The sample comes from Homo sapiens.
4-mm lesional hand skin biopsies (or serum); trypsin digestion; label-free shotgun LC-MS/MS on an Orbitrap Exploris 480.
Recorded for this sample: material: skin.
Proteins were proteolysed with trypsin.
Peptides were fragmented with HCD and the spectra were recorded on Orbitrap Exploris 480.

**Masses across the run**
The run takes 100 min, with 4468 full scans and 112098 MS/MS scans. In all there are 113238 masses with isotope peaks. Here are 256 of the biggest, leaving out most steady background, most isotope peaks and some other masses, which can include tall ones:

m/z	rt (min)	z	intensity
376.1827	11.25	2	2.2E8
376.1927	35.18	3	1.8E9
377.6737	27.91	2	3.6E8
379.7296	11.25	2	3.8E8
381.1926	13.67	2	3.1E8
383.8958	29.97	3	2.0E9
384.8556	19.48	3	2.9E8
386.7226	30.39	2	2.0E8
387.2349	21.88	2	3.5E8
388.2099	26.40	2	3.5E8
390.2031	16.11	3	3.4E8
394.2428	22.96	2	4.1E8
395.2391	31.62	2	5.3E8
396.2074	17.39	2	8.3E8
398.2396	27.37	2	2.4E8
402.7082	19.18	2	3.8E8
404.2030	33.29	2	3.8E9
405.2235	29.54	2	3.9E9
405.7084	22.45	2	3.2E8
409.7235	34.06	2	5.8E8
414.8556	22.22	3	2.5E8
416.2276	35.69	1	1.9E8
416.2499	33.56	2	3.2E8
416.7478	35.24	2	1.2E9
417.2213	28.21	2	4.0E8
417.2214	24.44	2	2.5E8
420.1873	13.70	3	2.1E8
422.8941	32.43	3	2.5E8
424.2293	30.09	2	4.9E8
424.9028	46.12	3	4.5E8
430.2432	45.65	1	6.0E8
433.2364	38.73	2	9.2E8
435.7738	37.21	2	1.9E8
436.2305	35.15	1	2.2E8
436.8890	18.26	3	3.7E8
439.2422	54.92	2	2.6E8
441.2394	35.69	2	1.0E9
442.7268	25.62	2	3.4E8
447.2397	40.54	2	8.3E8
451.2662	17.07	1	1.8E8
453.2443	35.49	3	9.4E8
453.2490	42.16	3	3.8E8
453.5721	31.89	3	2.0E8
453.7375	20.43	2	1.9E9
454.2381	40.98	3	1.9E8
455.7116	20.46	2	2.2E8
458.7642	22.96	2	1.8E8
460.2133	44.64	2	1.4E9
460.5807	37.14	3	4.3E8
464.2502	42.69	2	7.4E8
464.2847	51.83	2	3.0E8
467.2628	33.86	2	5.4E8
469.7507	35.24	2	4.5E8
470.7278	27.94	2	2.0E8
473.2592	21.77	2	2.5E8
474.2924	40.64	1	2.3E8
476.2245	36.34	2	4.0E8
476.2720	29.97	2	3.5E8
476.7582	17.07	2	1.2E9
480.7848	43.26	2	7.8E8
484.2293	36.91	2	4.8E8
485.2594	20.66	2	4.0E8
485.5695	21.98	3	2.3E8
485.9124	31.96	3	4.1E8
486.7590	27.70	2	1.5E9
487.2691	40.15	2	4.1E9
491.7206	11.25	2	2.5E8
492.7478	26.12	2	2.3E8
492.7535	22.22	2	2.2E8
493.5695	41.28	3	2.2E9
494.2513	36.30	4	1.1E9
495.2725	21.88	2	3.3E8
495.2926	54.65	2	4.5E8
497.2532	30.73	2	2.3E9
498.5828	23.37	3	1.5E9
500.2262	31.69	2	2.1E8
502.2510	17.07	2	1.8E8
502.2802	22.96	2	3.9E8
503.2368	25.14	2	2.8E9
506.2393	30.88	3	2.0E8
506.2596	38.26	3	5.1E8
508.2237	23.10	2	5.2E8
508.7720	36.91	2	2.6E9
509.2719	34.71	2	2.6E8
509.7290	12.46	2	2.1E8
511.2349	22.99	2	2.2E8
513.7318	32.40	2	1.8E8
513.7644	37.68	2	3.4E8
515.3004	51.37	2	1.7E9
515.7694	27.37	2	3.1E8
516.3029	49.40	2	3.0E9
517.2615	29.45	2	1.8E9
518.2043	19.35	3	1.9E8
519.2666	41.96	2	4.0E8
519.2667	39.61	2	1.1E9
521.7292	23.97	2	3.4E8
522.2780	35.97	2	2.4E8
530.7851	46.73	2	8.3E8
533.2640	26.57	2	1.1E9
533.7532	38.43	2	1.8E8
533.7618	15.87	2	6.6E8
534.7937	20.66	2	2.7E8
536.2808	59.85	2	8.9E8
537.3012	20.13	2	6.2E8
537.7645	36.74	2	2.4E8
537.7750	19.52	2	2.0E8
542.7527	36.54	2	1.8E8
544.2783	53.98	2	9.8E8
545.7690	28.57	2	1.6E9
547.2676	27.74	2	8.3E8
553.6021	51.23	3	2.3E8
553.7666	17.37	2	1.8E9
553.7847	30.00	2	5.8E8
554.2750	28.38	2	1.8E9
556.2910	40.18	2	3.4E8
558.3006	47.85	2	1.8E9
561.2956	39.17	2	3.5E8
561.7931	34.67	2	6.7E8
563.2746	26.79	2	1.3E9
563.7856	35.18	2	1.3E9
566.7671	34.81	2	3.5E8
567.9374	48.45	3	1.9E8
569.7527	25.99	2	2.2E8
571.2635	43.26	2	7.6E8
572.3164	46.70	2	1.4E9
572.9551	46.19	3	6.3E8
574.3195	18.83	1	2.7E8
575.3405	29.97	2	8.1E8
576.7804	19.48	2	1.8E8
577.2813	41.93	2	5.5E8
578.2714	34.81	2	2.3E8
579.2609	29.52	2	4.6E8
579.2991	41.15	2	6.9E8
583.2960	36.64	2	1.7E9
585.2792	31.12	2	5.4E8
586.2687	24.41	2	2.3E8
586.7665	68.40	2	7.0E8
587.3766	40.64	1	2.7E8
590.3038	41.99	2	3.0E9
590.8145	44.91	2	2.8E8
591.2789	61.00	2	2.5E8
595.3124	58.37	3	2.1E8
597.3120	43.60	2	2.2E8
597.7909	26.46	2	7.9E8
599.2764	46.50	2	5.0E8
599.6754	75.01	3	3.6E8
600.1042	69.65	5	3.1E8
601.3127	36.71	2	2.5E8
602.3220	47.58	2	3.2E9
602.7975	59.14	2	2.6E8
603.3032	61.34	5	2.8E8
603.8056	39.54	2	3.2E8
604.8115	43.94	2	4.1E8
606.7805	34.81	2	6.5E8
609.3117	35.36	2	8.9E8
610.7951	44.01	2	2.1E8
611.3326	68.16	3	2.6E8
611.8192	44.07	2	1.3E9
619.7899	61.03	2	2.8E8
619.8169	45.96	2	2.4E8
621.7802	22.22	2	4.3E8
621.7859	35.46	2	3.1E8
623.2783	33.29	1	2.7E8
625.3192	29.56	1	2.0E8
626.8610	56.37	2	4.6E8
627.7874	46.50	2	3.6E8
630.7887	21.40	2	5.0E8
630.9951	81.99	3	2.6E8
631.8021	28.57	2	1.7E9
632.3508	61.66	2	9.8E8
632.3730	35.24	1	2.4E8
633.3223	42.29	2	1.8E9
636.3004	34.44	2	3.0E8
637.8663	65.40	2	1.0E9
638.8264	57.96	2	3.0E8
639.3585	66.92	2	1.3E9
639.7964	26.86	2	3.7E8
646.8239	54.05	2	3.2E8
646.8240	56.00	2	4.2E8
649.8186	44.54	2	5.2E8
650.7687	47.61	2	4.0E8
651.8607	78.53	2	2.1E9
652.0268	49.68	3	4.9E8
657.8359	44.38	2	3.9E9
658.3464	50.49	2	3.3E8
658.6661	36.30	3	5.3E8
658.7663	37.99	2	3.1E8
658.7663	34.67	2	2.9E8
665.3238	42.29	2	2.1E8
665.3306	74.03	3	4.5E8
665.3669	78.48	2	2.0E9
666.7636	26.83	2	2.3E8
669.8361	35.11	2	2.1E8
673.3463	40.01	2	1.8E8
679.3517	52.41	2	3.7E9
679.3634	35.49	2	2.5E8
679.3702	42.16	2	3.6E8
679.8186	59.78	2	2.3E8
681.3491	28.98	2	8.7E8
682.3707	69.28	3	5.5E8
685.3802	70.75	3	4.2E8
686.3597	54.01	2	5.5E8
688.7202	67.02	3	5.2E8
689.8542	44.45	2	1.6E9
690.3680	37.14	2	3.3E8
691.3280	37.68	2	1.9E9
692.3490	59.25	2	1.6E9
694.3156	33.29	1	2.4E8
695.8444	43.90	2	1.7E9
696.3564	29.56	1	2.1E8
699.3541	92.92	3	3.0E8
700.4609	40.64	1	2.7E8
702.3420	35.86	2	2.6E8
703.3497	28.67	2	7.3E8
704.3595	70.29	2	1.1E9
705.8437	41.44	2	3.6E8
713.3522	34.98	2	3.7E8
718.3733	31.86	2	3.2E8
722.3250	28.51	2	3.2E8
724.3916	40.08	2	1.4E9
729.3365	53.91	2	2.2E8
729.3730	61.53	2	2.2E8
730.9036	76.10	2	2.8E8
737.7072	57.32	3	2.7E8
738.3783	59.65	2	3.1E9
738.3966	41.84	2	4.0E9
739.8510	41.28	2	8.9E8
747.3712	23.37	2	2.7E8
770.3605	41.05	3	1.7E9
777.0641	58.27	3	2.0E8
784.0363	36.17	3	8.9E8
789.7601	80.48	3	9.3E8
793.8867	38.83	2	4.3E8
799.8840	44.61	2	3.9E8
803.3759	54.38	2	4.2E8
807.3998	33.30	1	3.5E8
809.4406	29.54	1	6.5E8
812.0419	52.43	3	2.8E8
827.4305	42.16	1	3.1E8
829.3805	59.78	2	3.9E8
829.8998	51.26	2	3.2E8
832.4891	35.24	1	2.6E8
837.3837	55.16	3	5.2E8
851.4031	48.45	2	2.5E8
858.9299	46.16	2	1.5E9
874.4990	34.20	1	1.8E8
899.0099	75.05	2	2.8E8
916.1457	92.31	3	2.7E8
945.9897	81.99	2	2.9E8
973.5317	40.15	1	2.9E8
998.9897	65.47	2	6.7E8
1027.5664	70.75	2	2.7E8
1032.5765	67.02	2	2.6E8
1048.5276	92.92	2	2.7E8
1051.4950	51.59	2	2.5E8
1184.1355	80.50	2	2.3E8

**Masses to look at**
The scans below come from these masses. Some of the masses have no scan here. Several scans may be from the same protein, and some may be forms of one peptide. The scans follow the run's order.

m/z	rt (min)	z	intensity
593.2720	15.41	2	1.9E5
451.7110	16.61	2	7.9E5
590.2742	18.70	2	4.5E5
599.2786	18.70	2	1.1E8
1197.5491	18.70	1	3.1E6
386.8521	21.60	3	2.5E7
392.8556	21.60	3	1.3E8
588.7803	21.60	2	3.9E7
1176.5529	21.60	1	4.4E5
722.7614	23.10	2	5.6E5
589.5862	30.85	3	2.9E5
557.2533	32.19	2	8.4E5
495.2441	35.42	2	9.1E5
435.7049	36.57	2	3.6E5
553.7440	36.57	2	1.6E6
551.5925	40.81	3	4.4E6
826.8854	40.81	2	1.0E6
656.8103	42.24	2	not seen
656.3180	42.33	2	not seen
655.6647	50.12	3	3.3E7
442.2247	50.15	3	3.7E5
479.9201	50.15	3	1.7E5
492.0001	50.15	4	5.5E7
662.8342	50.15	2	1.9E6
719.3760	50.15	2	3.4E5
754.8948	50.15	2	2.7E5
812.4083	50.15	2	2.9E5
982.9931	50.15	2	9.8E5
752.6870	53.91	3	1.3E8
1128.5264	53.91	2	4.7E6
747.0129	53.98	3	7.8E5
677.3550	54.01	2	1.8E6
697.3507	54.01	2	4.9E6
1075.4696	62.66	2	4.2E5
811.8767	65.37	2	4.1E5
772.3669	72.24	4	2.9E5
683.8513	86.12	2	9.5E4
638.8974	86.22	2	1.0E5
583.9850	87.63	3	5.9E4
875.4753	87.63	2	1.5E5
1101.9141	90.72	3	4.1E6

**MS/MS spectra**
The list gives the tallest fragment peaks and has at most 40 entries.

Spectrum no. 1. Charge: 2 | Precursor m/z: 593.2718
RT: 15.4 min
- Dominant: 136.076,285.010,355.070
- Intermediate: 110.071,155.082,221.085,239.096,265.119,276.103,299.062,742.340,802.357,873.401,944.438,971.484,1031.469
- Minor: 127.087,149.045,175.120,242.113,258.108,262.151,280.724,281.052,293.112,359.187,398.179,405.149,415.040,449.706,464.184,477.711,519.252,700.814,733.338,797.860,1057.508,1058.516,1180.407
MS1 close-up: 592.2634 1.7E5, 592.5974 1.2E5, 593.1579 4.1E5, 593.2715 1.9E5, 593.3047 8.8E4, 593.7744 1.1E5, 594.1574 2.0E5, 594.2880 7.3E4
Identified fragments: 359.19 y3 +PDK | 802.36 y7 | 873.40 y8 +A | 944.44 y9 +A | 1031.47 y10 +S | 155.08 b2 +GP | 242.11 b3 +S | 127.09 a2
Suggested sequence: GPSAAGEQEPDK
Confidence: fairly high
Source protein: Methionine aminopeptidase 2 (METAP2, P50579)

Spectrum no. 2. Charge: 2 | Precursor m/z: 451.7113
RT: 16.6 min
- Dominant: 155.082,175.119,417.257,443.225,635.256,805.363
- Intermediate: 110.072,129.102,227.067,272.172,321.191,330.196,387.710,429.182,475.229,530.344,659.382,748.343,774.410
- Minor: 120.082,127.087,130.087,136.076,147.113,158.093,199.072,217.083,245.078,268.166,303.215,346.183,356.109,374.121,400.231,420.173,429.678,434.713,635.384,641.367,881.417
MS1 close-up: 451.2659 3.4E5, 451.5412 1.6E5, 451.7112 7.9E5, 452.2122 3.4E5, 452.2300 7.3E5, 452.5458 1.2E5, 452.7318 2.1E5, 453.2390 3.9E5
Identified fragments: 175.12 y1 +R | 346.18 y3 +NG | 475.23 y4 +E | 635.26 y5 +C(cam) | 748.34 y6 +I | 805.36 y7 +G | 155.08 b2 +PG | 268.17 b3 +I | 158.09 y1-NH3 | 127.09 a2
Suggested sequence: PGIC(cam)ENGR
Confidence: high
Source protein: Fibrillin-1 (FBN1, P35555) (or a close relative)

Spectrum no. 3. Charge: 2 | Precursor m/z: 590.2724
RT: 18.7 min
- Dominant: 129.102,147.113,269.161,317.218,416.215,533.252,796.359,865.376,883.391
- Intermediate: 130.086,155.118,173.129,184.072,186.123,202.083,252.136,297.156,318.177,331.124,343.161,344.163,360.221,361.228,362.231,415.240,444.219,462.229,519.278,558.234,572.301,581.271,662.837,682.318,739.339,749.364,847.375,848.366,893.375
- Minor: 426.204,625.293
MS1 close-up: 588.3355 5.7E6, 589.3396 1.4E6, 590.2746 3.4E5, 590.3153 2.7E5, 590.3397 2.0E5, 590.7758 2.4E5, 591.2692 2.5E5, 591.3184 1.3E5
Identified fragments: 147.11 y1 +K | 318.18 y4 +GGG | 462.23 y6 +GS | 625.29 y7 +Y | 682.32 y8 +G | 739.34 y9 +G | 796.36 y10 +G | 865.38 y11 +S(-h2o) | 533.25 y13++ +SI | 202.08 b3 +GGS | 129.10 y1-H2O | 130.09 y1-NH3 | 186.12 y2-H2O | 444.22 y6-H2O | 847.38 y11-H2O | 184.07 b3-H2O | 297.16 b4-H2O | 581.27 precursor-H2O++
Suggested sequence: GGSIS(-h2o)GGGYGSGGGK
Confidence: fairly high
Source protein: Keratin, type II cytoskeletal 2 epidermal (KRT2, P35908) (or a close relative)

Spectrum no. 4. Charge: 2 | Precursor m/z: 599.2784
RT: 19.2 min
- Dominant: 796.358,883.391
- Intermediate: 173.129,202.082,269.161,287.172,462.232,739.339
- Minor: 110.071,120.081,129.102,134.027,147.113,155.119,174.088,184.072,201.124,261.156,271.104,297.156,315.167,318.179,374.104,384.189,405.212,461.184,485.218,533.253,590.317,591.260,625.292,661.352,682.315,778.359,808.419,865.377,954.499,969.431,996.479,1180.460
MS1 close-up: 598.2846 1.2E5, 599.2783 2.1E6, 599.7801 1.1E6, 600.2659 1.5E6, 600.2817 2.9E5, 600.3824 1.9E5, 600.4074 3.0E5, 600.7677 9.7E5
Relative to scan 3, this peptide measures about 18.01 Da heavier. Recurring here: scan 3's b3, y1, y4, y6, y7, y8, y9 and y10. Moved by the same mass: scan 3's y11 to 883.39.
Identified fragments: 147.11 y1 +K | 261.16 y3 +GG | 318.18 y4 +G | 405.21 y5 +S | 462.23 y6 +G | 625.29 y7 +Y | 682.32 y8 +G | 739.34 y9 +G | 796.36 y10 +G | 883.39 y11 +S | 996.48 y12 +I | 202.08 b3 +GGS | 315.17 b4 +I | 129.10 y1-H2O | 778.36 y10-H2O | 865.38 y11-H2O | 533.25 y13-H2O++ | 184.07 b3-H2O | 297.16 b4-H2O | 384.19 b5-H2O | 174.09 a3 | 287.17 a4 | 173.13 int SI-CO | 201.12 int SI
Suggested sequence: GGSISGGGYGSGGGK
Confidence: high
Source protein: Keratin, type II cytoskeletal 2 epidermal (KRT2, P35908) (or a close relative)

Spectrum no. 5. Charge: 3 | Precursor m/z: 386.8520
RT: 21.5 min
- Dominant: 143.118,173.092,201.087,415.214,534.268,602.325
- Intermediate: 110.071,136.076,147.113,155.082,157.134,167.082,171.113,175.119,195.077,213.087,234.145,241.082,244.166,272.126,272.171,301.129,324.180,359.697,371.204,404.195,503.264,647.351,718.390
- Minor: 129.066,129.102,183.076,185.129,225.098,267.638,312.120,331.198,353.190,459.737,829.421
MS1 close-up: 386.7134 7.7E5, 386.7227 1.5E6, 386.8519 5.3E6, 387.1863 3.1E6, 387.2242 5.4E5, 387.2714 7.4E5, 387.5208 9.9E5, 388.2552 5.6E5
Identified fragments: 147.11 y1 +K | 234.15 y2 +S | 371.20 y3 +H | 534.27 y4 +Y | 267.64 y4++ | 647.35 y5 +L | 324.18 y5++ | 718.39 y6 +A | 359.70 y6++ | 829.42 y7 +E(-h2o) | 415.21 y7++ | 129.10 y1-H2O | 353.19 y3-H2O | 241.08 b2-H2O | 312.12 b3-H2O | 110.07 imm. H | 136.08 imm. Y
Suggested sequence: EEAE(-h2o)ALYHSK
Confidence: low
Next best: EE(-h2o)AEALYHSK, very low; E(-h2o)EAEALYHSK, very low
Source protein: Keratin, type II cytoskeletal 2 epidermal (KRT2, P35908) (or a close relative)

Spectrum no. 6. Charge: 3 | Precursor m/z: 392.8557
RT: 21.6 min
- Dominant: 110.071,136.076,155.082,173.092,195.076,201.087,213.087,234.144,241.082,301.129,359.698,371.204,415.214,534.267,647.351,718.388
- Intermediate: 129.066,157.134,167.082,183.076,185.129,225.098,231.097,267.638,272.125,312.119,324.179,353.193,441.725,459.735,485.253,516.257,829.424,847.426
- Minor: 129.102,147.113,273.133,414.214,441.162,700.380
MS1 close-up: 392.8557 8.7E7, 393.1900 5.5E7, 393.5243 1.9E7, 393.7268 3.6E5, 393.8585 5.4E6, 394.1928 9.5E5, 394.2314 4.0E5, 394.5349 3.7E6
Identified fragments: 147.11 y1 +K | 234.14 y2 +S | 371.20 y3 +H | 534.27 y4 +Y | 267.64 y4++ | 647.35 y5 +L | 324.18 y5++ | 718.39 y6 +A | 359.70 y6++ | 847.43 y7 +E | 459.74 y8++ +A | 129.10 y1-H2O | 353.19 y3-H2O | 516.26 y4-H2O | 700.38 y6-H2O | 829.42 y7-H2O | 415.21 y7-H2O++ | 241.08 b2-H2O | 312.12 b3-H2O | 441.16 b4-H2O | 231.10 a2 | 157.13 int AL-CO | 173.09 int EA-CO | 183.08 int EA-H2O | 185.13 int AL | 201.09 int EA | 225.10 int HS | 272.13 int AEA | 273.13 int YH-CO | 301.13 int YH | 414.21 int LYH | 485.25 int ALYH | 110.07 imm. H | 136.08 imm. Y
Suggested sequence: EEAEALYHSK
Confidence: high
Source protein: Keratin, type II cytoskeletal 2 epidermal (KRT2, P35908) (or a close relative)

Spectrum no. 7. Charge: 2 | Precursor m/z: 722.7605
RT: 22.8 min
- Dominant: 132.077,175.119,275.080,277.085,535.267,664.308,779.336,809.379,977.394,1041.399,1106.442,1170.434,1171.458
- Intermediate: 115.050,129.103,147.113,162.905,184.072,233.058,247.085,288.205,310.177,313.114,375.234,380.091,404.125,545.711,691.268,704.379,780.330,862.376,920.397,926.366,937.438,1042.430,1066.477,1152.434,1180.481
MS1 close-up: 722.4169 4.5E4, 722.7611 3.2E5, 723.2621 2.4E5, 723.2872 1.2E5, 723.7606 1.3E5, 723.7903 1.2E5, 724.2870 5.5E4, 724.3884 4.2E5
Identified fragments: 175.12 y1 +R | 288.21 y2 +I | 375.23 y3 +S | 535.27 y4 +C(cam) | 664.31 y5 +E | 779.34 y6 +D | 926.37 y7 +M(ox) | 1041.40 y8 +D | 1170.43 y9 +E | 275.08 b2 +NC(cam) | 404.13 b3 +E | 862.38 y7-CH4SO | 977.39 y8-CH4SO | 1106.44 y9-CH4SO | 1152.43 y9-H2O | 247.09 a2
Suggested sequence: NC(cam)EDM(ox)DEC(cam)SIR
Confidence: high
Source protein: Fibrillin-1 (FBN1, P35555)

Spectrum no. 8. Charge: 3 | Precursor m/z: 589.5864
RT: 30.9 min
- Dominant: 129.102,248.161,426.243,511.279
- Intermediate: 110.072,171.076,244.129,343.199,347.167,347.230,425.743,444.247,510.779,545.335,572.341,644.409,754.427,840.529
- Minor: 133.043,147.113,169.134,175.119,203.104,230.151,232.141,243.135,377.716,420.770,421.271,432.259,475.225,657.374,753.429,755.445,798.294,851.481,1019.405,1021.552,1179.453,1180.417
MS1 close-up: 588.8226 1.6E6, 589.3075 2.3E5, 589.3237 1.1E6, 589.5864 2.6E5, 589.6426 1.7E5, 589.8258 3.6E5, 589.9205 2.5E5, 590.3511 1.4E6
Identified fragments: 175.12 y1 +R | 232.14 y2 +G | 347.17 y3 +N(deam) | 475.23 y4 +Q | 1019.41 b8 | 1179.45 b9 +C(cam) | 203.10 a2 | 133.04 imm. C(cam)
Suggested sequence: TEC(cam)RDIDEC(cam)LQN(deam)GR
Confidence: fairly high
Source protein: Fibrillin-1 (FBN1, P35555)

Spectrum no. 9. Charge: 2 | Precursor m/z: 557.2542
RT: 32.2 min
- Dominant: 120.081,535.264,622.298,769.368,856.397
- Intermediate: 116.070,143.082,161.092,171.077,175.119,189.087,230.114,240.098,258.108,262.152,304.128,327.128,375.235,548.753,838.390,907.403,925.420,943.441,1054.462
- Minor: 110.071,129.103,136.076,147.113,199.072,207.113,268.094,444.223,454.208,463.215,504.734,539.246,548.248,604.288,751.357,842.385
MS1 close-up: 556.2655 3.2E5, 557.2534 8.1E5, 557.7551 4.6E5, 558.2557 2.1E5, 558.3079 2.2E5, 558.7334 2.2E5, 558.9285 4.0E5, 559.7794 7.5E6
Identified fragments: 175.12 y1 +R | 262.15 y2 +S | 375.24 y3 +L | 535.26 y4 +C(cam) | 622.30 y5 +S | 769.37 y6 +F | 856.40 y7 +S | 925.42 y8 +S(-h2o) | 463.22 y8++ | 189.09 b2 +ST | 258.11 b3 +S(-h2o) | 604.29 y5-H2O | 751.36 y6-H2O | 838.39 y7-H2O | 907.40 y8-H2O | 454.21 y8-H2O++ | 504.73 y9-H2O++ | 171.08 b2-H2O | 240.10 b3-H2O | 327.13 b4-H2O | 161.09 a2 | 230.11 a3 | 548.25 precursor-H2O++ | 304.13 int S(-h2o)SF | 120.08 imm. F | 548.75 precursor-H2O++ isotope
Suggested sequence: STS(-h2o)SFSC(cam)LSR
Confidence: medium
Next best: STSS(-h2o)FSC(cam)LSR, very low
Source protein: Keratin, type II cytoskeletal 2 epidermal (KRT2, P35908) (or a close relative)

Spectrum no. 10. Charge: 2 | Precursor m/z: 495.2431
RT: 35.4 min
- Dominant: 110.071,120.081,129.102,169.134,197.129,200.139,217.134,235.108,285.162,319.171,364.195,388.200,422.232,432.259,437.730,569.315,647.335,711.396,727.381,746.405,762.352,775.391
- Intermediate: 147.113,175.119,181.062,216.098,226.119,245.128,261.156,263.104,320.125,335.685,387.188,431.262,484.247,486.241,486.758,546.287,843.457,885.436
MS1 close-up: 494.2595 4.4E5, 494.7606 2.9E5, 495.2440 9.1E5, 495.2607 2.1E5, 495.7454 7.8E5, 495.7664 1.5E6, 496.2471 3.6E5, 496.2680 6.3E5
Identified fragments: 175.12 y1 +R | 319.17 y3 +SG | 432.26 y4 +I | 569.32 y5 +H | 285.16 y5++ | 335.69 y6++ +T | 727.38 y7 +G | 364.20 y7++ | 437.73 y8++ +F | 263.10 b2 +DF | 320.13 b3 +G | 235.11 a2 | 486.24 precursor-H2O++ | 110.07 imm. H | 120.08 imm. F
Suggested sequence: DFGTHISGR
Confidence: high
Source protein: Methionine aminopeptidase 2 (METAP2, P50579)

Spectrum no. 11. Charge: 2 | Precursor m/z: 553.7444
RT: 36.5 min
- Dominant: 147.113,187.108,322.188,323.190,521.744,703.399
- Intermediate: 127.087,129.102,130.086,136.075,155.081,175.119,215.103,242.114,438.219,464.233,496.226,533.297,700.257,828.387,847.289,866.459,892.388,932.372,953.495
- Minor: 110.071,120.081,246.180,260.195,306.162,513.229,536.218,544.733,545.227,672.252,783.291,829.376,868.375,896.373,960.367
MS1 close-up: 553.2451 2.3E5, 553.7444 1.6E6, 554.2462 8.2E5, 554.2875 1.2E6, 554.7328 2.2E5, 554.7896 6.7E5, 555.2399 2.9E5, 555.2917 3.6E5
Identified fragments: 147.11 y1 +K | 260.20 y2 +I | 892.39 y7 | 496.23 y8++ +V | 215.10 b2 +DV | 700.26 b6 | 847.29 b7 +M(ox) | 960.37 b8 +I | 129.10 y1-H2O | 130.09 y1-NH3 | 828.39 y7-CH4SO | 464.23 y8-CH4SO++ | 783.29 b7-CH4SO | 896.37 b8-CH4SO | 187.11 a2 | 521.74 precursor-CH4SO++ | 544.73 precursor-H2O++ | 545.23 precursor-NH3++ | 136.08 imm. Y
Suggested sequence: DVDNAYM(ox)IK with a sodium ion in place of a proton (+21.982 Da); the site is not settled
Confidence: fairly high
Source protein: Keratin, type II cytoskeletal 2 epidermal (KRT2, P35908) (or a close relative)

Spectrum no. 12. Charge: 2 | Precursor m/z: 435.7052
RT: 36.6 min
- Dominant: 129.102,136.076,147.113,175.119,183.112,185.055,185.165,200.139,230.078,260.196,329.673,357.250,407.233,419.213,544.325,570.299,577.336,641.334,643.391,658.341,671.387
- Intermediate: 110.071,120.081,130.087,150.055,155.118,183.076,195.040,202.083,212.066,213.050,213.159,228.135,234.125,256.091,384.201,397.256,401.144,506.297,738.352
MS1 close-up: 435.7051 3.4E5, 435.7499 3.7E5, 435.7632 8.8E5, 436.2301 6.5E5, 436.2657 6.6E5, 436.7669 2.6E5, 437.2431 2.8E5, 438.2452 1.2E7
Identified fragments: 147.11 y1 +K | 260.20 y2 +I | 407.23 y3 +M(ox) | 570.30 y4 +Y | 641.33 y5 +A | 230.08 b2 +DN | 129.10 y1-H2O | 130.09 y1-NH3 | 506.30 y4-CH4SO | 577.34 y5-CH4SO | 738.35 y6-NH3 | 212.07 b2-H2O | 213.05 b2-NH3 | 202.08 a2 | 136.08 imm. Y
Suggested sequence: DNAYM(ox)IK
Confidence: high
Source protein: Keratin, type II cytoskeletal 2 epidermal (KRT2, P35908) (or a close relative)

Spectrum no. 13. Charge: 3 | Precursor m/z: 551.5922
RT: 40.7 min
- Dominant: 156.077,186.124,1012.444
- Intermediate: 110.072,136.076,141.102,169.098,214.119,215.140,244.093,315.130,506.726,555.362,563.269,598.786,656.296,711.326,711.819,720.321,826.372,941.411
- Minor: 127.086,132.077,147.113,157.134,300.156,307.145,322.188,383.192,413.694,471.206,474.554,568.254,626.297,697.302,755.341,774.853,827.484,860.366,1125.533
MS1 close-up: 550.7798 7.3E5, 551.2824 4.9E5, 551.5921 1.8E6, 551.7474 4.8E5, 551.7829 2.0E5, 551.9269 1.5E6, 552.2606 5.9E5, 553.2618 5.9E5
Identified fragments: 156.08 y1 +H | 626.30 y5 | 755.34 y6 +E | 826.37 y7 +A | 413.69 y7++ | 941.41 y8 +D | 471.21 y8++ | 1012.44 y9 +A | 506.73 y9++ | 1125.53 y10 +I | 563.27 y10++ | 598.79 y11++ +A | 656.30 y12++ +D | 720.32 y13++ +Q | 214.12 b2 +NV | 711.33 y13-H2O++ | 711.82 y13-NH3++ | 186.12 a2 | 244.09 int QD | 300.16 int DAI | 315.13 int QDA | 110.07 imm. H
Suggested sequence: NVQDAIADAEQRGEH
Confidence: high
Source protein: Keratin, type II cytoskeletal 2 epidermal (KRT2, P35908) (or a close relative)

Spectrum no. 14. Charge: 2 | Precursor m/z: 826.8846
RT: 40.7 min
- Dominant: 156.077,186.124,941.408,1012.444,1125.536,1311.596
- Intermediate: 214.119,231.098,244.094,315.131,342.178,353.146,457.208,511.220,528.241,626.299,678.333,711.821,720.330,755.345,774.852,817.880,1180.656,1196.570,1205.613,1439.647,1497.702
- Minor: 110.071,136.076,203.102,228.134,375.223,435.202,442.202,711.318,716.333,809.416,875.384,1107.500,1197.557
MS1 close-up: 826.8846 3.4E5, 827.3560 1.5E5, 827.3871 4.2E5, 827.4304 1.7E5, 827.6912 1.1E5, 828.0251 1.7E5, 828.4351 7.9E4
The same neutral mass as scan 13, at another charge and at about the same time. The peaks in common include that scan's b2, y1, y5, y6, y8, y9, y10 and y13++.
Identified fragments: 156.08 y1 +H | 626.30 y5 | 755.35 y6 +E | 941.41 y8 +DA | 1012.44 y9 +A | 1125.54 y10 +I | 1196.57 y11 +A | 1311.60 y12 +D | 1439.65 y13 +Q | 720.33 y13++ | 214.12 b2 +NV | 342.18 b3 +Q | 457.21 b4 +D | 528.24 b5 +A | 1497.70 b14 | 711.32 y13-H2O++ | 711.82 y13-NH3++ | 511.22 b5-NH3 | 186.12 a2 | 817.88 precursor-H2O++ | 228.13 int VQ | 244.09 int QD | 315.13 int QDA | 110.07 imm. H
Suggested sequence: NVQDAIADAEQRGEH
Confidence: high
Source protein: Keratin, type II cytoskeletal 2 epidermal (KRT2, P35908) (or a close relative)

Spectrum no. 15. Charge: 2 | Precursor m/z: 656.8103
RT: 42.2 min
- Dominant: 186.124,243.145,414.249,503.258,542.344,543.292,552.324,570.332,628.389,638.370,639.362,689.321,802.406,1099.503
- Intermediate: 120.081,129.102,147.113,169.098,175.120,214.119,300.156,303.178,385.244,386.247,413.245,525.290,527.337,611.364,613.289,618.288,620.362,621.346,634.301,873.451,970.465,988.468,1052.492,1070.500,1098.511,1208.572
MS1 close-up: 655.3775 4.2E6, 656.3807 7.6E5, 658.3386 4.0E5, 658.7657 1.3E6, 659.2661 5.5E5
Identified fragments: 175.12 y1 +R | 303.18 y2 +Q | 503.26 y4 +AE | 618.29 y5 +D | 689.32 y6 +A | 802.41 y7 +I | 873.45 y8 +A | 988.47 y9 +D | 1099.50 y10 +Q(-nh3) | 214.12 b2 +NV | 970.47 y9-H2O | 186.12 a2 | 300.16 int DAI
Suggested sequence: NVQ(-nh3)DAIADAEQR
Confidence: fairly high
Next best: N(-nh3)VQDAIADAEQR, very low
Source protein: Keratin, type II cytoskeletal 2 epidermal (KRT2, P35908) (or a close relative)

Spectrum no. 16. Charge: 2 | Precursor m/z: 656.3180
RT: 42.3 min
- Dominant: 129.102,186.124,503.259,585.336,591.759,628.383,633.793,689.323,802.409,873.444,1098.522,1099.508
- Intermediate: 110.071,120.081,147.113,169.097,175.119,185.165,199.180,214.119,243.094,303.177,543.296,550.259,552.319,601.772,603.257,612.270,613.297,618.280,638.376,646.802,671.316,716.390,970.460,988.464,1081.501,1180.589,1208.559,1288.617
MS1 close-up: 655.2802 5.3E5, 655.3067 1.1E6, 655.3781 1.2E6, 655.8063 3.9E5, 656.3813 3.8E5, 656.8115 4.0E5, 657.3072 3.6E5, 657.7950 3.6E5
Against scan 15, this peptide measures about 0.98 Da lighter. The peaks in common include scan 15's b2, y1, y2, y4, y5, y6, y7 and y8. Shifted by that mass: that scan's y10 to 1098.52.
Identified fragments: 175.12 y1 +R | 303.18 y2 +Q | 503.26 y4 +AE | 618.28 y5 +D | 689.32 y6 +A | 802.41 y7 +I | 873.44 y8 +A | 970.46 y9 +D(-h2o) | 1098.52 y10 +Q | 214.12 b2 +NV | 671.32 y6-H2O | 1081.50 y10-NH3 | 186.12 a2
Suggested sequence: NVQD(-h2o)AIADAEQR
Confidence: fairly high
Source protein: Keratin, type II cytoskeletal 2 epidermal (KRT2, P35908) (or a close relative)

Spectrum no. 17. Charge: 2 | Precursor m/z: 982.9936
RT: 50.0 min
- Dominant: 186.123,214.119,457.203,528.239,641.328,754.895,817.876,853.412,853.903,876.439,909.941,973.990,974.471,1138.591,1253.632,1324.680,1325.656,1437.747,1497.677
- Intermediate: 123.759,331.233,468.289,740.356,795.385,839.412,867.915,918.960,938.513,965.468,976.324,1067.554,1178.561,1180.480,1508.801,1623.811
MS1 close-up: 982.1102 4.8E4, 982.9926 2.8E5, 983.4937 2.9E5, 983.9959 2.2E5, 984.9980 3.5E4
Compared with scan 13, this peptide measures about 312.22 Da heavier. The peaks in common include that scan's b2. Moved by the same mass: that scan's y1 to 468.29 (y4 here), y5 to 938.51 (y8 here), y6 to 1067.55 (y9 here), y7 to 1138.59 (y10 here), y8 to 1253.63 (y11 here).
Identified fragments: 331.23 y3 +ALK | 468.29 y4 +H | 938.51 y8 | 1067.55 y9 +E | 1138.59 y10 +A | 1253.63 y11 +D | 1324.68 y12 +A | 1437.75 y13 +I | 1508.80 y14 +A | 754.90 y14++ | 1623.81 y15 +D | 876.44 y16++ +Q | 214.12 b2 +NV | 457.20 b4 +QD | 528.24 b5 +A | 641.33 b6 +I | 1497.68 b14 | 817.88 b15++ +H | 853.41 b16++ +A | 909.94 b17++ +L | 867.92 y16-NH3++ | 740.36 b14-H2O++ | 186.12 a2 | 973.99 precursor-H2O++ | 974.47 precursor-NH3++
Suggested sequence: NVQDAIADAEQRGEHALK
Confidence: high
Source protein: Keratin, type II cytoskeletal 2 epidermal (KRT2, P35908) (or a close relative)

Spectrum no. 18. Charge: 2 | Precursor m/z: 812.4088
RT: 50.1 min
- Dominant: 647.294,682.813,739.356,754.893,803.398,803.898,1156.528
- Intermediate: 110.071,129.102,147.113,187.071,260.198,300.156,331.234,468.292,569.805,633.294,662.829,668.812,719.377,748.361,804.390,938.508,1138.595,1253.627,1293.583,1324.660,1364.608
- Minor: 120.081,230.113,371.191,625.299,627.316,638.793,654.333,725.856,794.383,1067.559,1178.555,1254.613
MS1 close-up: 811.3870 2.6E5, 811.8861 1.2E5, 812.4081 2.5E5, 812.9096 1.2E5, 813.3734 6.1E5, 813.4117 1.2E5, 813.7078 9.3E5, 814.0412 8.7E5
Against scan 17, the neutral mass is about 341.17 Da lighter. The two peak together, so the shorter may have broken off the longer in the ion source. Recurring here: that scan's y3, y4, y8, y9, y10, y11, y12 and y14++. Shifted by that mass, divided by the ion's charge: scan 17's b5 to 187.07 (b2 here), b6 to 300.16 (b3 here), b14 to 1156.53 (b11 here), b15++ to 647.29 (b12++ here), b16++ to 682.81 (b13++ here).
Identified fragments: 147.11 y1 +K | 260.20 y2 +L | 331.23 y3 +A | 468.29 y4 +H | 938.51 y8 | 1067.56 y9 +E | 1138.60 y10 +A | 569.81 y10++ | 1253.63 y11 +D | 627.32 y11++ | 1324.66 y12 +A | 662.83 y12++ | 719.38 y13++ +I | 754.89 y14++ +A | 187.07 b2 +DA | 300.16 b3 +I | 371.19 b4 +A | 1156.53 b11 | 1293.58 b12 +H | 647.29 b12++ | 1364.61 b13 +A | 682.81 b13++ | 739.36 b14++ +L | 129.10 y1-H2O | 803.40 precursor-H2O++ | 803.90 precursor-NH3++ | 110.07 imm. H
Suggested sequence: DAIADAEQRGEHALK
Confidence: high
Source protein: Keratin, type II cytoskeletal 2 epidermal (KRT2, P35908) (or a close relative)

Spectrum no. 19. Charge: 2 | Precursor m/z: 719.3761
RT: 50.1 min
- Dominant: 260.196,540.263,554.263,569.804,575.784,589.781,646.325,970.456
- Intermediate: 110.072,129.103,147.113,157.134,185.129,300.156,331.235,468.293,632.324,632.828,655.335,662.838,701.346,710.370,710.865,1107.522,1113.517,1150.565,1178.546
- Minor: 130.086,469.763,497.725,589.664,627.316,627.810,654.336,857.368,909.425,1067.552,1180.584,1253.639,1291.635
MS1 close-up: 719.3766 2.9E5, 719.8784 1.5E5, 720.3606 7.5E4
Against scan 18, the neutral mass is about 186.07 Da lighter. The two peak together, so the shorter may have broken off the longer in the ion source. The peaks in common include scan 18's y2, y3, y4, y9, y10++, y11, y11++ and y12++. Shifted by that mass, divided by the ion's charge: that scan's b4 to 185.13 (b2 here), b11 to 970.46 (b9 here), b12 to 1107.52 (b10 here), b12++ to 554.26 (b10++ here), b13 to 1178.55 (b11 here).
Identified fragments: 147.11 y1 +K | 260.20 y2 +L | 331.24 y3 +A | 468.29 y4 +H | 469.76 y8++ | 1067.55 y9 +E | 569.80 y10++ +A | 1253.64 y11 +D | 627.32 y11++ | 662.84 y12++ +A | 185.13 b2 +IA | 300.16 b3 +D | 970.46 b9 | 1107.52 b10 +H | 554.26 b10++ | 1178.55 b11 +A | 589.78 b11++ | 1291.64 b12 +L | 646.33 b12++ | 129.10 y1-H2O | 130.09 y1-NH3 | 157.13 a2 | 1150.57 a11 | 710.37 precursor-H2O++ | 710.87 precursor-NH3++ | 110.07 imm. H
Suggested sequence: IADAEQRGEHALK
Confidence: high
Source protein: Keratin, type II cytoskeletal 2 epidermal (KRT2, P35908) (or a close relative)

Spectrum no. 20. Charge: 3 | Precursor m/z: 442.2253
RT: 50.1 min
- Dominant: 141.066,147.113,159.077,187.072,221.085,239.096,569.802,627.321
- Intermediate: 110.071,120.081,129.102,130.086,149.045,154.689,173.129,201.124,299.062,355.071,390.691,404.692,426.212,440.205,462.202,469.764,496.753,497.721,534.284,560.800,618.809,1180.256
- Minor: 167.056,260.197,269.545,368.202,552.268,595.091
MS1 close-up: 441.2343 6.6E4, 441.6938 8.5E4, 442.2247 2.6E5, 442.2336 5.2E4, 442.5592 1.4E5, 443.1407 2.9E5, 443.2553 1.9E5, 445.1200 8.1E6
Relative to scan 19, the neutral mass is about 113.08 Da lighter. The two peak together, so the shorter may have broken off the longer in the ion source. Recurring here: that scan's y1, y2, y8++, y10++ and y11++. Moved by the same mass, divided by the ion's charge: scan 19's b3 to 187.07 (b2 here), b10++ to 497.72 (b9++ here).
Identified fragments: 147.11 y1 +K | 260.20 y2 +L | 469.76 y8++ | 534.28 y9++ +E | 569.80 y10++ +A | 627.32 y11++ +D | 187.07 b2 +AD | 497.72 b9++ | 129.10 y1-H2O | 130.09 y1-NH3 | 560.80 y10-H2O++ | 618.81 y11-NH3++ | 159.08 a2 | 110.07 imm. H
Suggested sequence: ADAEQRGEHALK
Confidence: high
Source protein: Keratin, type II cytoskeletal 2 epidermal (KRT2, P35908) (or a close relative)

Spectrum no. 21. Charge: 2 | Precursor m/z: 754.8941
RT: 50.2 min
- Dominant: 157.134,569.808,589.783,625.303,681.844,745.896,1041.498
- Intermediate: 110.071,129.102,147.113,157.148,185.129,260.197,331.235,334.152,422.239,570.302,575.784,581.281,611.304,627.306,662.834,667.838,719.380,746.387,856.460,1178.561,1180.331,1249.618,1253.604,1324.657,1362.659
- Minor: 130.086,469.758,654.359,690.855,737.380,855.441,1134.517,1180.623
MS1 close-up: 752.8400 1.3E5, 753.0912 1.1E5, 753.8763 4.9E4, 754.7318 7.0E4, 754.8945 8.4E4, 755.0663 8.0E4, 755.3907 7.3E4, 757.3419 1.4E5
Against scan 19, the neutral mass is about 71.04 Da heavier. The two peak together, so the shorter may have broken off the longer in the ion source. Shared peaks include scan 19's y1, y2, y3, y8++, y10++ and y12++. Moved by the same mass, divided by the ion's charge: that scan's b9 to 1041.50 (b10 here), b10 to 1178.56 (b11 here), b10++ to 589.78 (b11++ here), b11++ to 625.30 (b12++ here), b12++ to 681.84 (b13++ here).
Identified fragments: 147.11 y1 +K | 260.20 y2 +L | 331.24 y3 +A | 654.36 y6 +GEH | 469.76 y8++ +QR | 569.81 y10++ +AE | 1324.66 y12 +AD | 662.83 y12++ | 719.38 y13++ +I | 185.13 b2 +AI | 855.44 b8 | 1041.50 b10 +GE | 1178.56 b11 +H | 589.78 b11++ | 625.30 b12++ +A | 681.84 b13++ +L | 129.10 y1-H2O | 130.09 y1-NH3 | 157.13 a2 | 745.90 precursor-H2O++ | 746.39 precursor-NH3++ | 110.07 imm. H
Suggested sequence: AIADAEQRGEHALK
Confidence: high
Source protein: Keratin, type II cytoskeletal 2 epidermal (KRT2, P35908) (or a close relative)

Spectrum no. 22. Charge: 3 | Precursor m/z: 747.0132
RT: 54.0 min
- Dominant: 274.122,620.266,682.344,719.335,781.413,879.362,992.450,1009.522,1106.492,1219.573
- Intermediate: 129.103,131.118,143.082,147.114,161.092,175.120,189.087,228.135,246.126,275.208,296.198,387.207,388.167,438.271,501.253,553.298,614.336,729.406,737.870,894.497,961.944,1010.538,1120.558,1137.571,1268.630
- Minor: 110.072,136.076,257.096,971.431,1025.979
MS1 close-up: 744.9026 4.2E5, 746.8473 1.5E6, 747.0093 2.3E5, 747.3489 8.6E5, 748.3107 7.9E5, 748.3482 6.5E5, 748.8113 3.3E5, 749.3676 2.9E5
Identified fragments: 147.11 y1 +K | 275.21 y2 +K | 438.27 y3 +Y | 553.30 y4 +D | 682.34 y5 +E | 781.41 y6 +V | 894.50 y7 +L | 1009.52 y8 +D | 1137.57 y9 +Q | 1268.63 y10 +M | 961.94 y16++ | 1025.98 y17++ +Q | 189.09 b2 +TS | 129.10 y1-H2O | 1120.56 y9-NH3 | 161.09 a2 | 136.08 imm. Y
Suggested sequence: TSQNSELN(-nh3)NMQDLVEDYKK
Confidence: very low
Next best: TSQNSELNN(-nh3)MQDLVEDYKK, very low; TSQN(-nh3)SELNNMQDLVEDYKK, very low
Source protein: Keratin, type II cytoskeletal 2 epidermal (KRT2, P35908) (or a close relative), if the peptide is right

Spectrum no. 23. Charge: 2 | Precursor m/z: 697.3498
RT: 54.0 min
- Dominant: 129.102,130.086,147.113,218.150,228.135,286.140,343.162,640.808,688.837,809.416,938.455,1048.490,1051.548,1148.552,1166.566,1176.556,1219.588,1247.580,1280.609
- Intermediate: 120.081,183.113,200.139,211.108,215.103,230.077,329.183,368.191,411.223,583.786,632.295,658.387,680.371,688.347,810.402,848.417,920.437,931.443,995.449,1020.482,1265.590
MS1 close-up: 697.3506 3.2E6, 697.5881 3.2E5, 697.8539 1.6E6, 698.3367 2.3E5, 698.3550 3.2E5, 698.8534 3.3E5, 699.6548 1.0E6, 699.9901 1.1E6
Identified fragments: 147.11 y1 +K | 218.15 y2 +A | 658.39 y6 | 938.46 y8 +E(na)E | 1051.55 y9 +L | 1166.57 y10 +D | 583.79 y10++ | 1280.61 y11 +N | 640.81 y11++ | 228.14 b2 +LN | 343.16 b3 +D | 920.44 b8 | 1048.49 b9 +Q | 1176.56 b10 +Q | 1247.58 b11 +A | 129.10 y1-H2O | 130.09 y1-NH3 | 329.18 y3-NH3 | 1148.55 y10-H2O | 632.30 y11-NH3++ | 211.11 b2-NH3 | 200.14 a2 | 1219.59 a11 | 688.35 precursor-H2O++ | 688.84 precursor-NH3++ | 230.08 int ND
Suggested sequence: LNDLEEALQQAK plus a sodium ion in place of a proton (+21.982 Da), site not determined
Confidence: fairly high
Source protein: Keratin, type II cytoskeletal 2 epidermal (KRT2, P35908) (or a close relative)

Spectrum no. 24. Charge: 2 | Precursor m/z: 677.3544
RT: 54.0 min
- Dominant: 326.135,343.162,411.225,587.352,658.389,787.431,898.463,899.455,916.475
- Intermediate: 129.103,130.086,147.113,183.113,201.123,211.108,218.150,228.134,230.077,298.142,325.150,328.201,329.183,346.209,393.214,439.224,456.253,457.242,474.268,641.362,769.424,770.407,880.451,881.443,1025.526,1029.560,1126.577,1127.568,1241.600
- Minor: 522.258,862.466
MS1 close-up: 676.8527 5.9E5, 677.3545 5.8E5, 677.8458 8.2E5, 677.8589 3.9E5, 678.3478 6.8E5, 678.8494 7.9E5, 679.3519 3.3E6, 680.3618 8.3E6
Compared with scan 23, the neutral mass is about 39.99 Da lighter. Recurring here: scan 23's b2, y1, y2 and y6. Shifted by that mass: that scan's y10 to 1126.58.
Identified fragments: 147.11 y1 +K | 218.15 y2 +A | 346.21 y3 +Q | 474.27 y4 +Q | 587.35 y5 +L | 658.39 y6 +A | 787.43 y7 +E | 916.48 y8 +E | 1029.56 y9 +L | 1126.58 y10 +D(-h2o) | 228.13 b2 +LN | 325.15 b3 +D(-h2o) | 129.10 y1-H2O | 130.09 y1-NH3 | 201.12 y2-NH3 | 328.20 y3-H2O | 329.18 y3-NH3 | 456.25 y4-H2O | 457.24 y4-NH3 | 641.36 y6-NH3 | 769.42 y7-H2O | 770.41 y7-NH3 | 898.46 y8-H2O | 899.46 y8-NH3 | 211.11 b2-NH3
Suggested sequence: LND(-h2o)LEEALQQAK
Confidence: fairly high
Source protein: Keratin, type II cytoskeletal 2 epidermal (KRT2, P35908) (or a close relative)

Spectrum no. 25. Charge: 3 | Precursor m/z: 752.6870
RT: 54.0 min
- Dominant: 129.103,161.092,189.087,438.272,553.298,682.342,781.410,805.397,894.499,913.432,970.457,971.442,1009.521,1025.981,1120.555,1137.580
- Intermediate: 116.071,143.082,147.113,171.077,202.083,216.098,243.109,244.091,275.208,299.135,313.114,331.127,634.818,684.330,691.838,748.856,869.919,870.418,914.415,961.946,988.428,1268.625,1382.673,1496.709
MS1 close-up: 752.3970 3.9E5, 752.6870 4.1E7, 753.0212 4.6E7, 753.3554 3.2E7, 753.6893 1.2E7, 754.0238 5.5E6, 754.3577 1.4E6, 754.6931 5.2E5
Identified fragments: 147.11 y1 +K | 275.21 y2 +K | 438.27 y3 +Y | 553.30 y4 +D | 682.34 y5 +E | 781.41 y6 +V | 894.50 y7 +L | 1009.52 y8 +D | 1137.58 y9 +Q | 1268.63 y10 +M | 634.82 y10++ | 1382.67 y11 +N | 691.84 y11++ | 1496.71 y12 +N | 748.86 y12++ | 805.40 y13++ +L | 869.92 y14++ +E | 913.43 y15++ +S | 970.46 y16++ +N | 189.09 b2 +TS | 988.43 b9 | 129.10 y1-H2O | 1120.56 y9-NH3 | 961.95 y16-NH3++ | 1025.98 y17-NH3++ | 171.08 b2-H2O | 299.14 b3-H2O | 161.09 a2 | 202.08 int NS | 216.10 int SQ | 243.11 int QN | 244.09 int QD | 313.11 int NSE-H2O | 331.13 int NSE | 870.42 y14++ isotope
Suggested sequence: TSQNSELNNMQDLVEDYKK
Confidence: high
Source protein: Keratin, type II cytoskeletal 2 epidermal (KRT2, P35908) (or a close relative)

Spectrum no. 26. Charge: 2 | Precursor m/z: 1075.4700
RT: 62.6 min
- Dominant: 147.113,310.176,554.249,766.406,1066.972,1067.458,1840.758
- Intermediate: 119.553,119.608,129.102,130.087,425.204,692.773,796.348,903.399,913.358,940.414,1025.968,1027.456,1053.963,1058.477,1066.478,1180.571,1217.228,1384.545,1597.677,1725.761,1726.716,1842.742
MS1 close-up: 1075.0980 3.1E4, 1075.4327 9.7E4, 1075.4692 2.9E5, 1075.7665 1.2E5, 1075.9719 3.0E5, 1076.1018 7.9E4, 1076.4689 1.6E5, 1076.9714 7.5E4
Identified fragments: 147.11 y1 +K | 310.18 y2 +Y | 425.20 y3 +D | 554.25 y4 +E | 766.41 y6 +LV | 903.40 y7 +D(na) | 1384.55 b12 | 1725.76 b15 +LVE | 1840.76 b16 +D | 129.10 y1-H2O | 130.09 y1-NH3 | 1066.48 precursor-H2O++ | 1066.97 precursor-NH3++
Suggested sequence: TSQNSELNNMQDLVEDYK with a sodium ion in place of a proton (+21.982 Da) (unlocalised)
Confidence: low
Source protein: Keratin, type II cytoskeletal 2 epidermal (KRT2, P35908) (or a close relative), if the peptide is right

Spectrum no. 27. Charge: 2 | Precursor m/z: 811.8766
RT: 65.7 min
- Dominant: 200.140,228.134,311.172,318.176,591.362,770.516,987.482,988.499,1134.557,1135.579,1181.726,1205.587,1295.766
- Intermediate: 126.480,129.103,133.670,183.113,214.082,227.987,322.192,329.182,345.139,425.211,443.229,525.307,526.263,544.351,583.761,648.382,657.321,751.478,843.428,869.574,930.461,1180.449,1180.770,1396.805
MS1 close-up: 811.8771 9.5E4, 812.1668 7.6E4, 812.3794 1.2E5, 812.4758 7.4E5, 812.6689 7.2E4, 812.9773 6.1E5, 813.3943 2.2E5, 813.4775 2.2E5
Identified fragments: 843.43 y7 | 930.46 y8 +S | 987.48 y9 +G | 1134.56 y10 +F | 1205.59 y11 +A | 214.08 b3-H2O | 345.14 int SGEA
Suggested sequence: GSSGEAFGSSVTFSFR
Confidence: fairly high
Source protein: Keratin, type II cytoskeletal 2 epidermal (KRT2, P35908) (or a close relative)
Likely also present: NLTNPNTVIILIGNK/2 at m/z 812.48, with 228.13 b2 | 318.18 y3 | 329.18 b3 | 869.57 y8 | 1295.77 y12 | 1396.81 y13

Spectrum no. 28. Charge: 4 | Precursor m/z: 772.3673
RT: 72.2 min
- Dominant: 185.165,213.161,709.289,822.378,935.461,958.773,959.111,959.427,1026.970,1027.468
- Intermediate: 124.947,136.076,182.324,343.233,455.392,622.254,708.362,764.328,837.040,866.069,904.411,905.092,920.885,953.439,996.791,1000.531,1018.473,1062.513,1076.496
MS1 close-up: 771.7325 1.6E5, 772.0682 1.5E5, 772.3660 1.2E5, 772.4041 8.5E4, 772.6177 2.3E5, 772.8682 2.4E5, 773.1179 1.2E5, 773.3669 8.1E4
Identified fragments: 622.25 y5 | 709.29 y6 +S | 822.38 y7 +L | 935.46 y8 +I | 904.41 y24+++ | 958.77 y25+++ +Y | 213.16 b2 +VL | 1026.97 b18++ | 1076.50 b19++ +V | 1018.47 b18-NH3++ | 185.17 a2 | 136.08 imm. Y | 959.11 y25+++ isotope | 1027.47 b18++ isotope
Suggested sequence: VLYDAEISQIHQSVTDTNVILSMDNSR plus a potassium ion in place of a proton (+37.956 Da), site not determined
Confidence: low
Source protein: Keratin, type II cytoskeletal 2 epidermal (KRT2, P35908) (or a close relative), if the peptide is right

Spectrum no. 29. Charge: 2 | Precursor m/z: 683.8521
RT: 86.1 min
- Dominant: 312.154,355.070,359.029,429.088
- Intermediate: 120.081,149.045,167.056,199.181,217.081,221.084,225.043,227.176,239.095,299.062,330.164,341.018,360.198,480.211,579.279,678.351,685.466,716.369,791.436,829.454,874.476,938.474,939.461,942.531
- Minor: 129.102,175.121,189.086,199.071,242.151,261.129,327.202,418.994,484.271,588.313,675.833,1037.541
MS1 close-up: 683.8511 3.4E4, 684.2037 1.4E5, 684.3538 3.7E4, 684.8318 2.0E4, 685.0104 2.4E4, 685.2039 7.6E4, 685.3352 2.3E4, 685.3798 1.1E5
Identified fragments: 480.21 y4 | 579.28 y5 +V | 678.35 y6 +V | 791.44 y7 +L | 938.47 y8 +M(ox) | 1037.54 y9 +V | 217.08 b2 +DT | 330.16 b3 +L | 129.10 y1-H2O | 874.48 y8-CH4SO | 199.07 b2-H2O | 312.15 b3-H2O | 189.09 a2 | 360.20 int LVM(ox)
Suggested sequence: DTLVM(ox)LVVDMSK
Confidence: high
Source protein: Cytoplasmic dynein 1 light intermediate chain 1 (DYNC1LI1, Q9Y6G9)

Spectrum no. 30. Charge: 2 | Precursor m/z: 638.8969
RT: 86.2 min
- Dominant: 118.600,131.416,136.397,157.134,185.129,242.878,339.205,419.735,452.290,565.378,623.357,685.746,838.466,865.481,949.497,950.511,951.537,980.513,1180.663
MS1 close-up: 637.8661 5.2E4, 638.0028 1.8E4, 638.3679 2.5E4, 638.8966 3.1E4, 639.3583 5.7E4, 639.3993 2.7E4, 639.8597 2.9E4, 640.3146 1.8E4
Identified fragments: 185.13 b2 +AL | 623.36 b7 | 157.13 a2
Suggested sequence: ALAAQAPPRILR
Confidence: low
Source protein: Isoform 4 of Receptor expression-enhancing protein 1 (REEP1, Q9H902-4), if the peptide is right

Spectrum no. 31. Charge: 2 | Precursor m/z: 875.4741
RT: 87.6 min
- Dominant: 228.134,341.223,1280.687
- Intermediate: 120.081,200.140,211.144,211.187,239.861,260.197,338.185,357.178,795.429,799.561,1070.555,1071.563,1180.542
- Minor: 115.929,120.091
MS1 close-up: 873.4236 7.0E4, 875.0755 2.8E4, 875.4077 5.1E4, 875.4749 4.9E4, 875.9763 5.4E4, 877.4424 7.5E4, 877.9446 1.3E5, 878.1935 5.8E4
Identified fragments: 260.20 y2 +LK | 795.43 y7 | 1070.56 y9 +FQ | 1280.69 y11 +PI | 228.13 b2 +IN | 341.22 b3 +L | 200.14 a2 | 211.14 int PI | 357.18 int NLE | 120.08 imm. F | 1071.56 y9 isotope
Suggested sequence: INLEPIFQGYIDSLK
Confidence: fairly high
Source protein: Keratin, type II cytoskeletal 2 epidermal (KRT2, P35908) (or a close relative)

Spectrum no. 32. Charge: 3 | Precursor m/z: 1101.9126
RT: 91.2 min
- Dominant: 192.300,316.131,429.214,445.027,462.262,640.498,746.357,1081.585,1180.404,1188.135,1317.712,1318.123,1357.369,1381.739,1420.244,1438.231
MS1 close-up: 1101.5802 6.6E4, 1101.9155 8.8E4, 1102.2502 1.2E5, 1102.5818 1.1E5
Identified fragments: 462.26 y4 | 1081.59 y19++ | 1188.14 y21++ +NV | 1317.71 y23++ +QM | 1381.74 y24++ +Q | 1438.23 y25++ +L | 316.13 b2 +WE | 429.21 b3 +L
Suggested sequence: WELLQQMNVGTRPIN(deam)LEPIFQGYIDSLK
Confidence: very low
Next best: WELLQQMNVGTRPINLEPIFQ(deam)GYIDSLK, very low
Source protein: Keratin, type II cytoskeletal 2 epidermal (KRT2, P35908) (or a close relative), if the peptide is right

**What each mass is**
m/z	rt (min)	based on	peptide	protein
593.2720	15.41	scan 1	GPSAAGEQEPDK	METAP2
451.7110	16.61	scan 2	PGIC(cam)ENGR	FBN1 (or a close relative)
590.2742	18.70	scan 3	GGSIS(-h2o)GGGYGSGGGK	KRT2 (or a close relative)
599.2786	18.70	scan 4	GGSISGGGYGSGGGK	KRT2 (or a close relative)
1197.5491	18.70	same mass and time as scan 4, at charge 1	GGSISGGGYGSGGGK	KRT2 (or a close relative)
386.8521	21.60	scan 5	EEAE(-h2o)ALYHSK (site uncertain)	KRT2 (or a close relative)
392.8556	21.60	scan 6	EEAEALYHSK	KRT2 (or a close relative)
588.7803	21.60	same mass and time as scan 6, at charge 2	EEAEALYHSK	KRT2 (or a close relative)
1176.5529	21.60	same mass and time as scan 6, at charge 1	EEAEALYHSK	KRT2 (or a close relative)
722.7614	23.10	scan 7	NC(cam)EDM(ox)DEC(cam)SIR	FBN1
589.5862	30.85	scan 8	TEC(cam)RDIDEC(cam)LQN(deam)GR	FBN1
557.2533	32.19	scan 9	STS(-h2o)SFSC(cam)LSR (site uncertain)	KRT2 (or a close relative)
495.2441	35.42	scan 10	DFGTHISGR	METAP2
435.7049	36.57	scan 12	DNAYM(ox)IK	KRT2 (or a close relative)
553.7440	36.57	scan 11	DVDNAYM(ox)IK + a sodium ion in place of a proton (+21.982 Da) (site open)	KRT2 (or a close relative)
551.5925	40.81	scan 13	NVQDAIADAEQRGEH	KRT2 (or a close relative)
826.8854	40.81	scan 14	NVQDAIADAEQRGEH	KRT2 (or a close relative)
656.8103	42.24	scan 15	NVQ(-nh3)DAIADAEQR (site uncertain)	KRT2 (or a close relative)
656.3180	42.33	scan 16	NVQD(-h2o)AIADAEQR	KRT2 (or a close relative)
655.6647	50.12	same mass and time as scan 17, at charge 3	NVQDAIADAEQRGEHALK	KRT2 (or a close relative)
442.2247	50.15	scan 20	ADAEQRGEHALK	KRT2 (or a close relative)
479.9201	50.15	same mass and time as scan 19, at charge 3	IADAEQRGEHALK	KRT2 (or a close relative)
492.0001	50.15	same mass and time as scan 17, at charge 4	NVQDAIADAEQRGEHALK	KRT2 (or a close relative)
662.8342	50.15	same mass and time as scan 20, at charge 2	ADAEQRGEHALK	KRT2 (or a close relative)
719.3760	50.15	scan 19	IADAEQRGEHALK	KRT2 (or a close relative)
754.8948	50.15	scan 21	AIADAEQRGEHALK	KRT2 (or a close relative)
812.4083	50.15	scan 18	DAIADAEQRGEHALK	KRT2 (or a close relative)
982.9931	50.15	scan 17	NVQDAIADAEQRGEHALK	KRT2 (or a close relative)
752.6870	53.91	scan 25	TSQNSELNNMQDLVEDYKK	KRT2 (or a close relative)
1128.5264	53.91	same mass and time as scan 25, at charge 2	TSQNSELNNMQDLVEDYKK	KRT2 (or a close relative)
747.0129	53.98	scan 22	TSQNSELN(-nh3)NMQDLVEDYKK (only a guess)	KRT2 (or a close relative), if the peptide is right
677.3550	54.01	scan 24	LND(-h2o)LEEALQQAK	KRT2 (or a close relative)
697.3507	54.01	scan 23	LNDLEEALQQAK with a sodium ion in place of a proton (+21.982 Da); the site is not settled	KRT2 (or a close relative)
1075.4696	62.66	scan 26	TSQNSELNNMQDLVEDYK with a sodium ion in place of a proton (+21.982 Da) (unlocalised) (only a guess)	KRT2 (or a close relative), if the peptide is right
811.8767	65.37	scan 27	GSSGEAFGSSVTFSFR	KRT2 (or a close relative)
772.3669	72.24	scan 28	VLYDAEISQIHQSVTDTNVILSMDNSR and a potassium ion in place of a proton (+37.956 Da), position not fixed by the fragments (only a guess)	KRT2 (or a close relative), if the peptide is right
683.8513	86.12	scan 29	DTLVM(ox)LVVDMSK	DYNC1LI1
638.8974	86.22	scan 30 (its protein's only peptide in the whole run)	ALAAQAPPRILR (uncertain)	REEP1, if the peptide is right (rests on one peptide)
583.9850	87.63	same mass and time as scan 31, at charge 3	INLEPIFQGYIDSLK	KRT2 (or a close relative)
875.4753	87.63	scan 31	INLEPIFQGYIDSLK	KRT2 (or a close relative)
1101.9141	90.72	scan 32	WELLQQMNVGTRPIN(deam)LEPIFQGYIDSLK (only a guess)	KRT2 (or a close relative), if the peptide is right

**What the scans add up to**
- Scans 1 and 10: 2 peptides of Methionine aminopeptidase 2 (METAP2, P50579). These scans cover residues 47-58 and 251-259 of its 478 residues.
- Scans 2, 7 and 8: 3 peptides of Fibrillin-1 (FBN1, P35555). These scans cover residues 526-539, 569-579 and 2299-2306 of its 2871 residues. 1 of the peptides could also come from a close relative.
- Scans 3, 4, 5, 6, 9, 11, 12, 13, 14, 15, 16, 17, 18, 19, 20, 21, 23, 24, 25, 27 and 31: 16 peptides of Keratin, type II cytoskeletal 2 epidermal (KRT2, P35908). These scans cover residues 36-45, 223-237, 248-266, 288-296, 365-374, 419-436, 442-453, 581-595 and 624-639 of its 639 residues. Scans 22, 26, 28 and 32 may belong here too.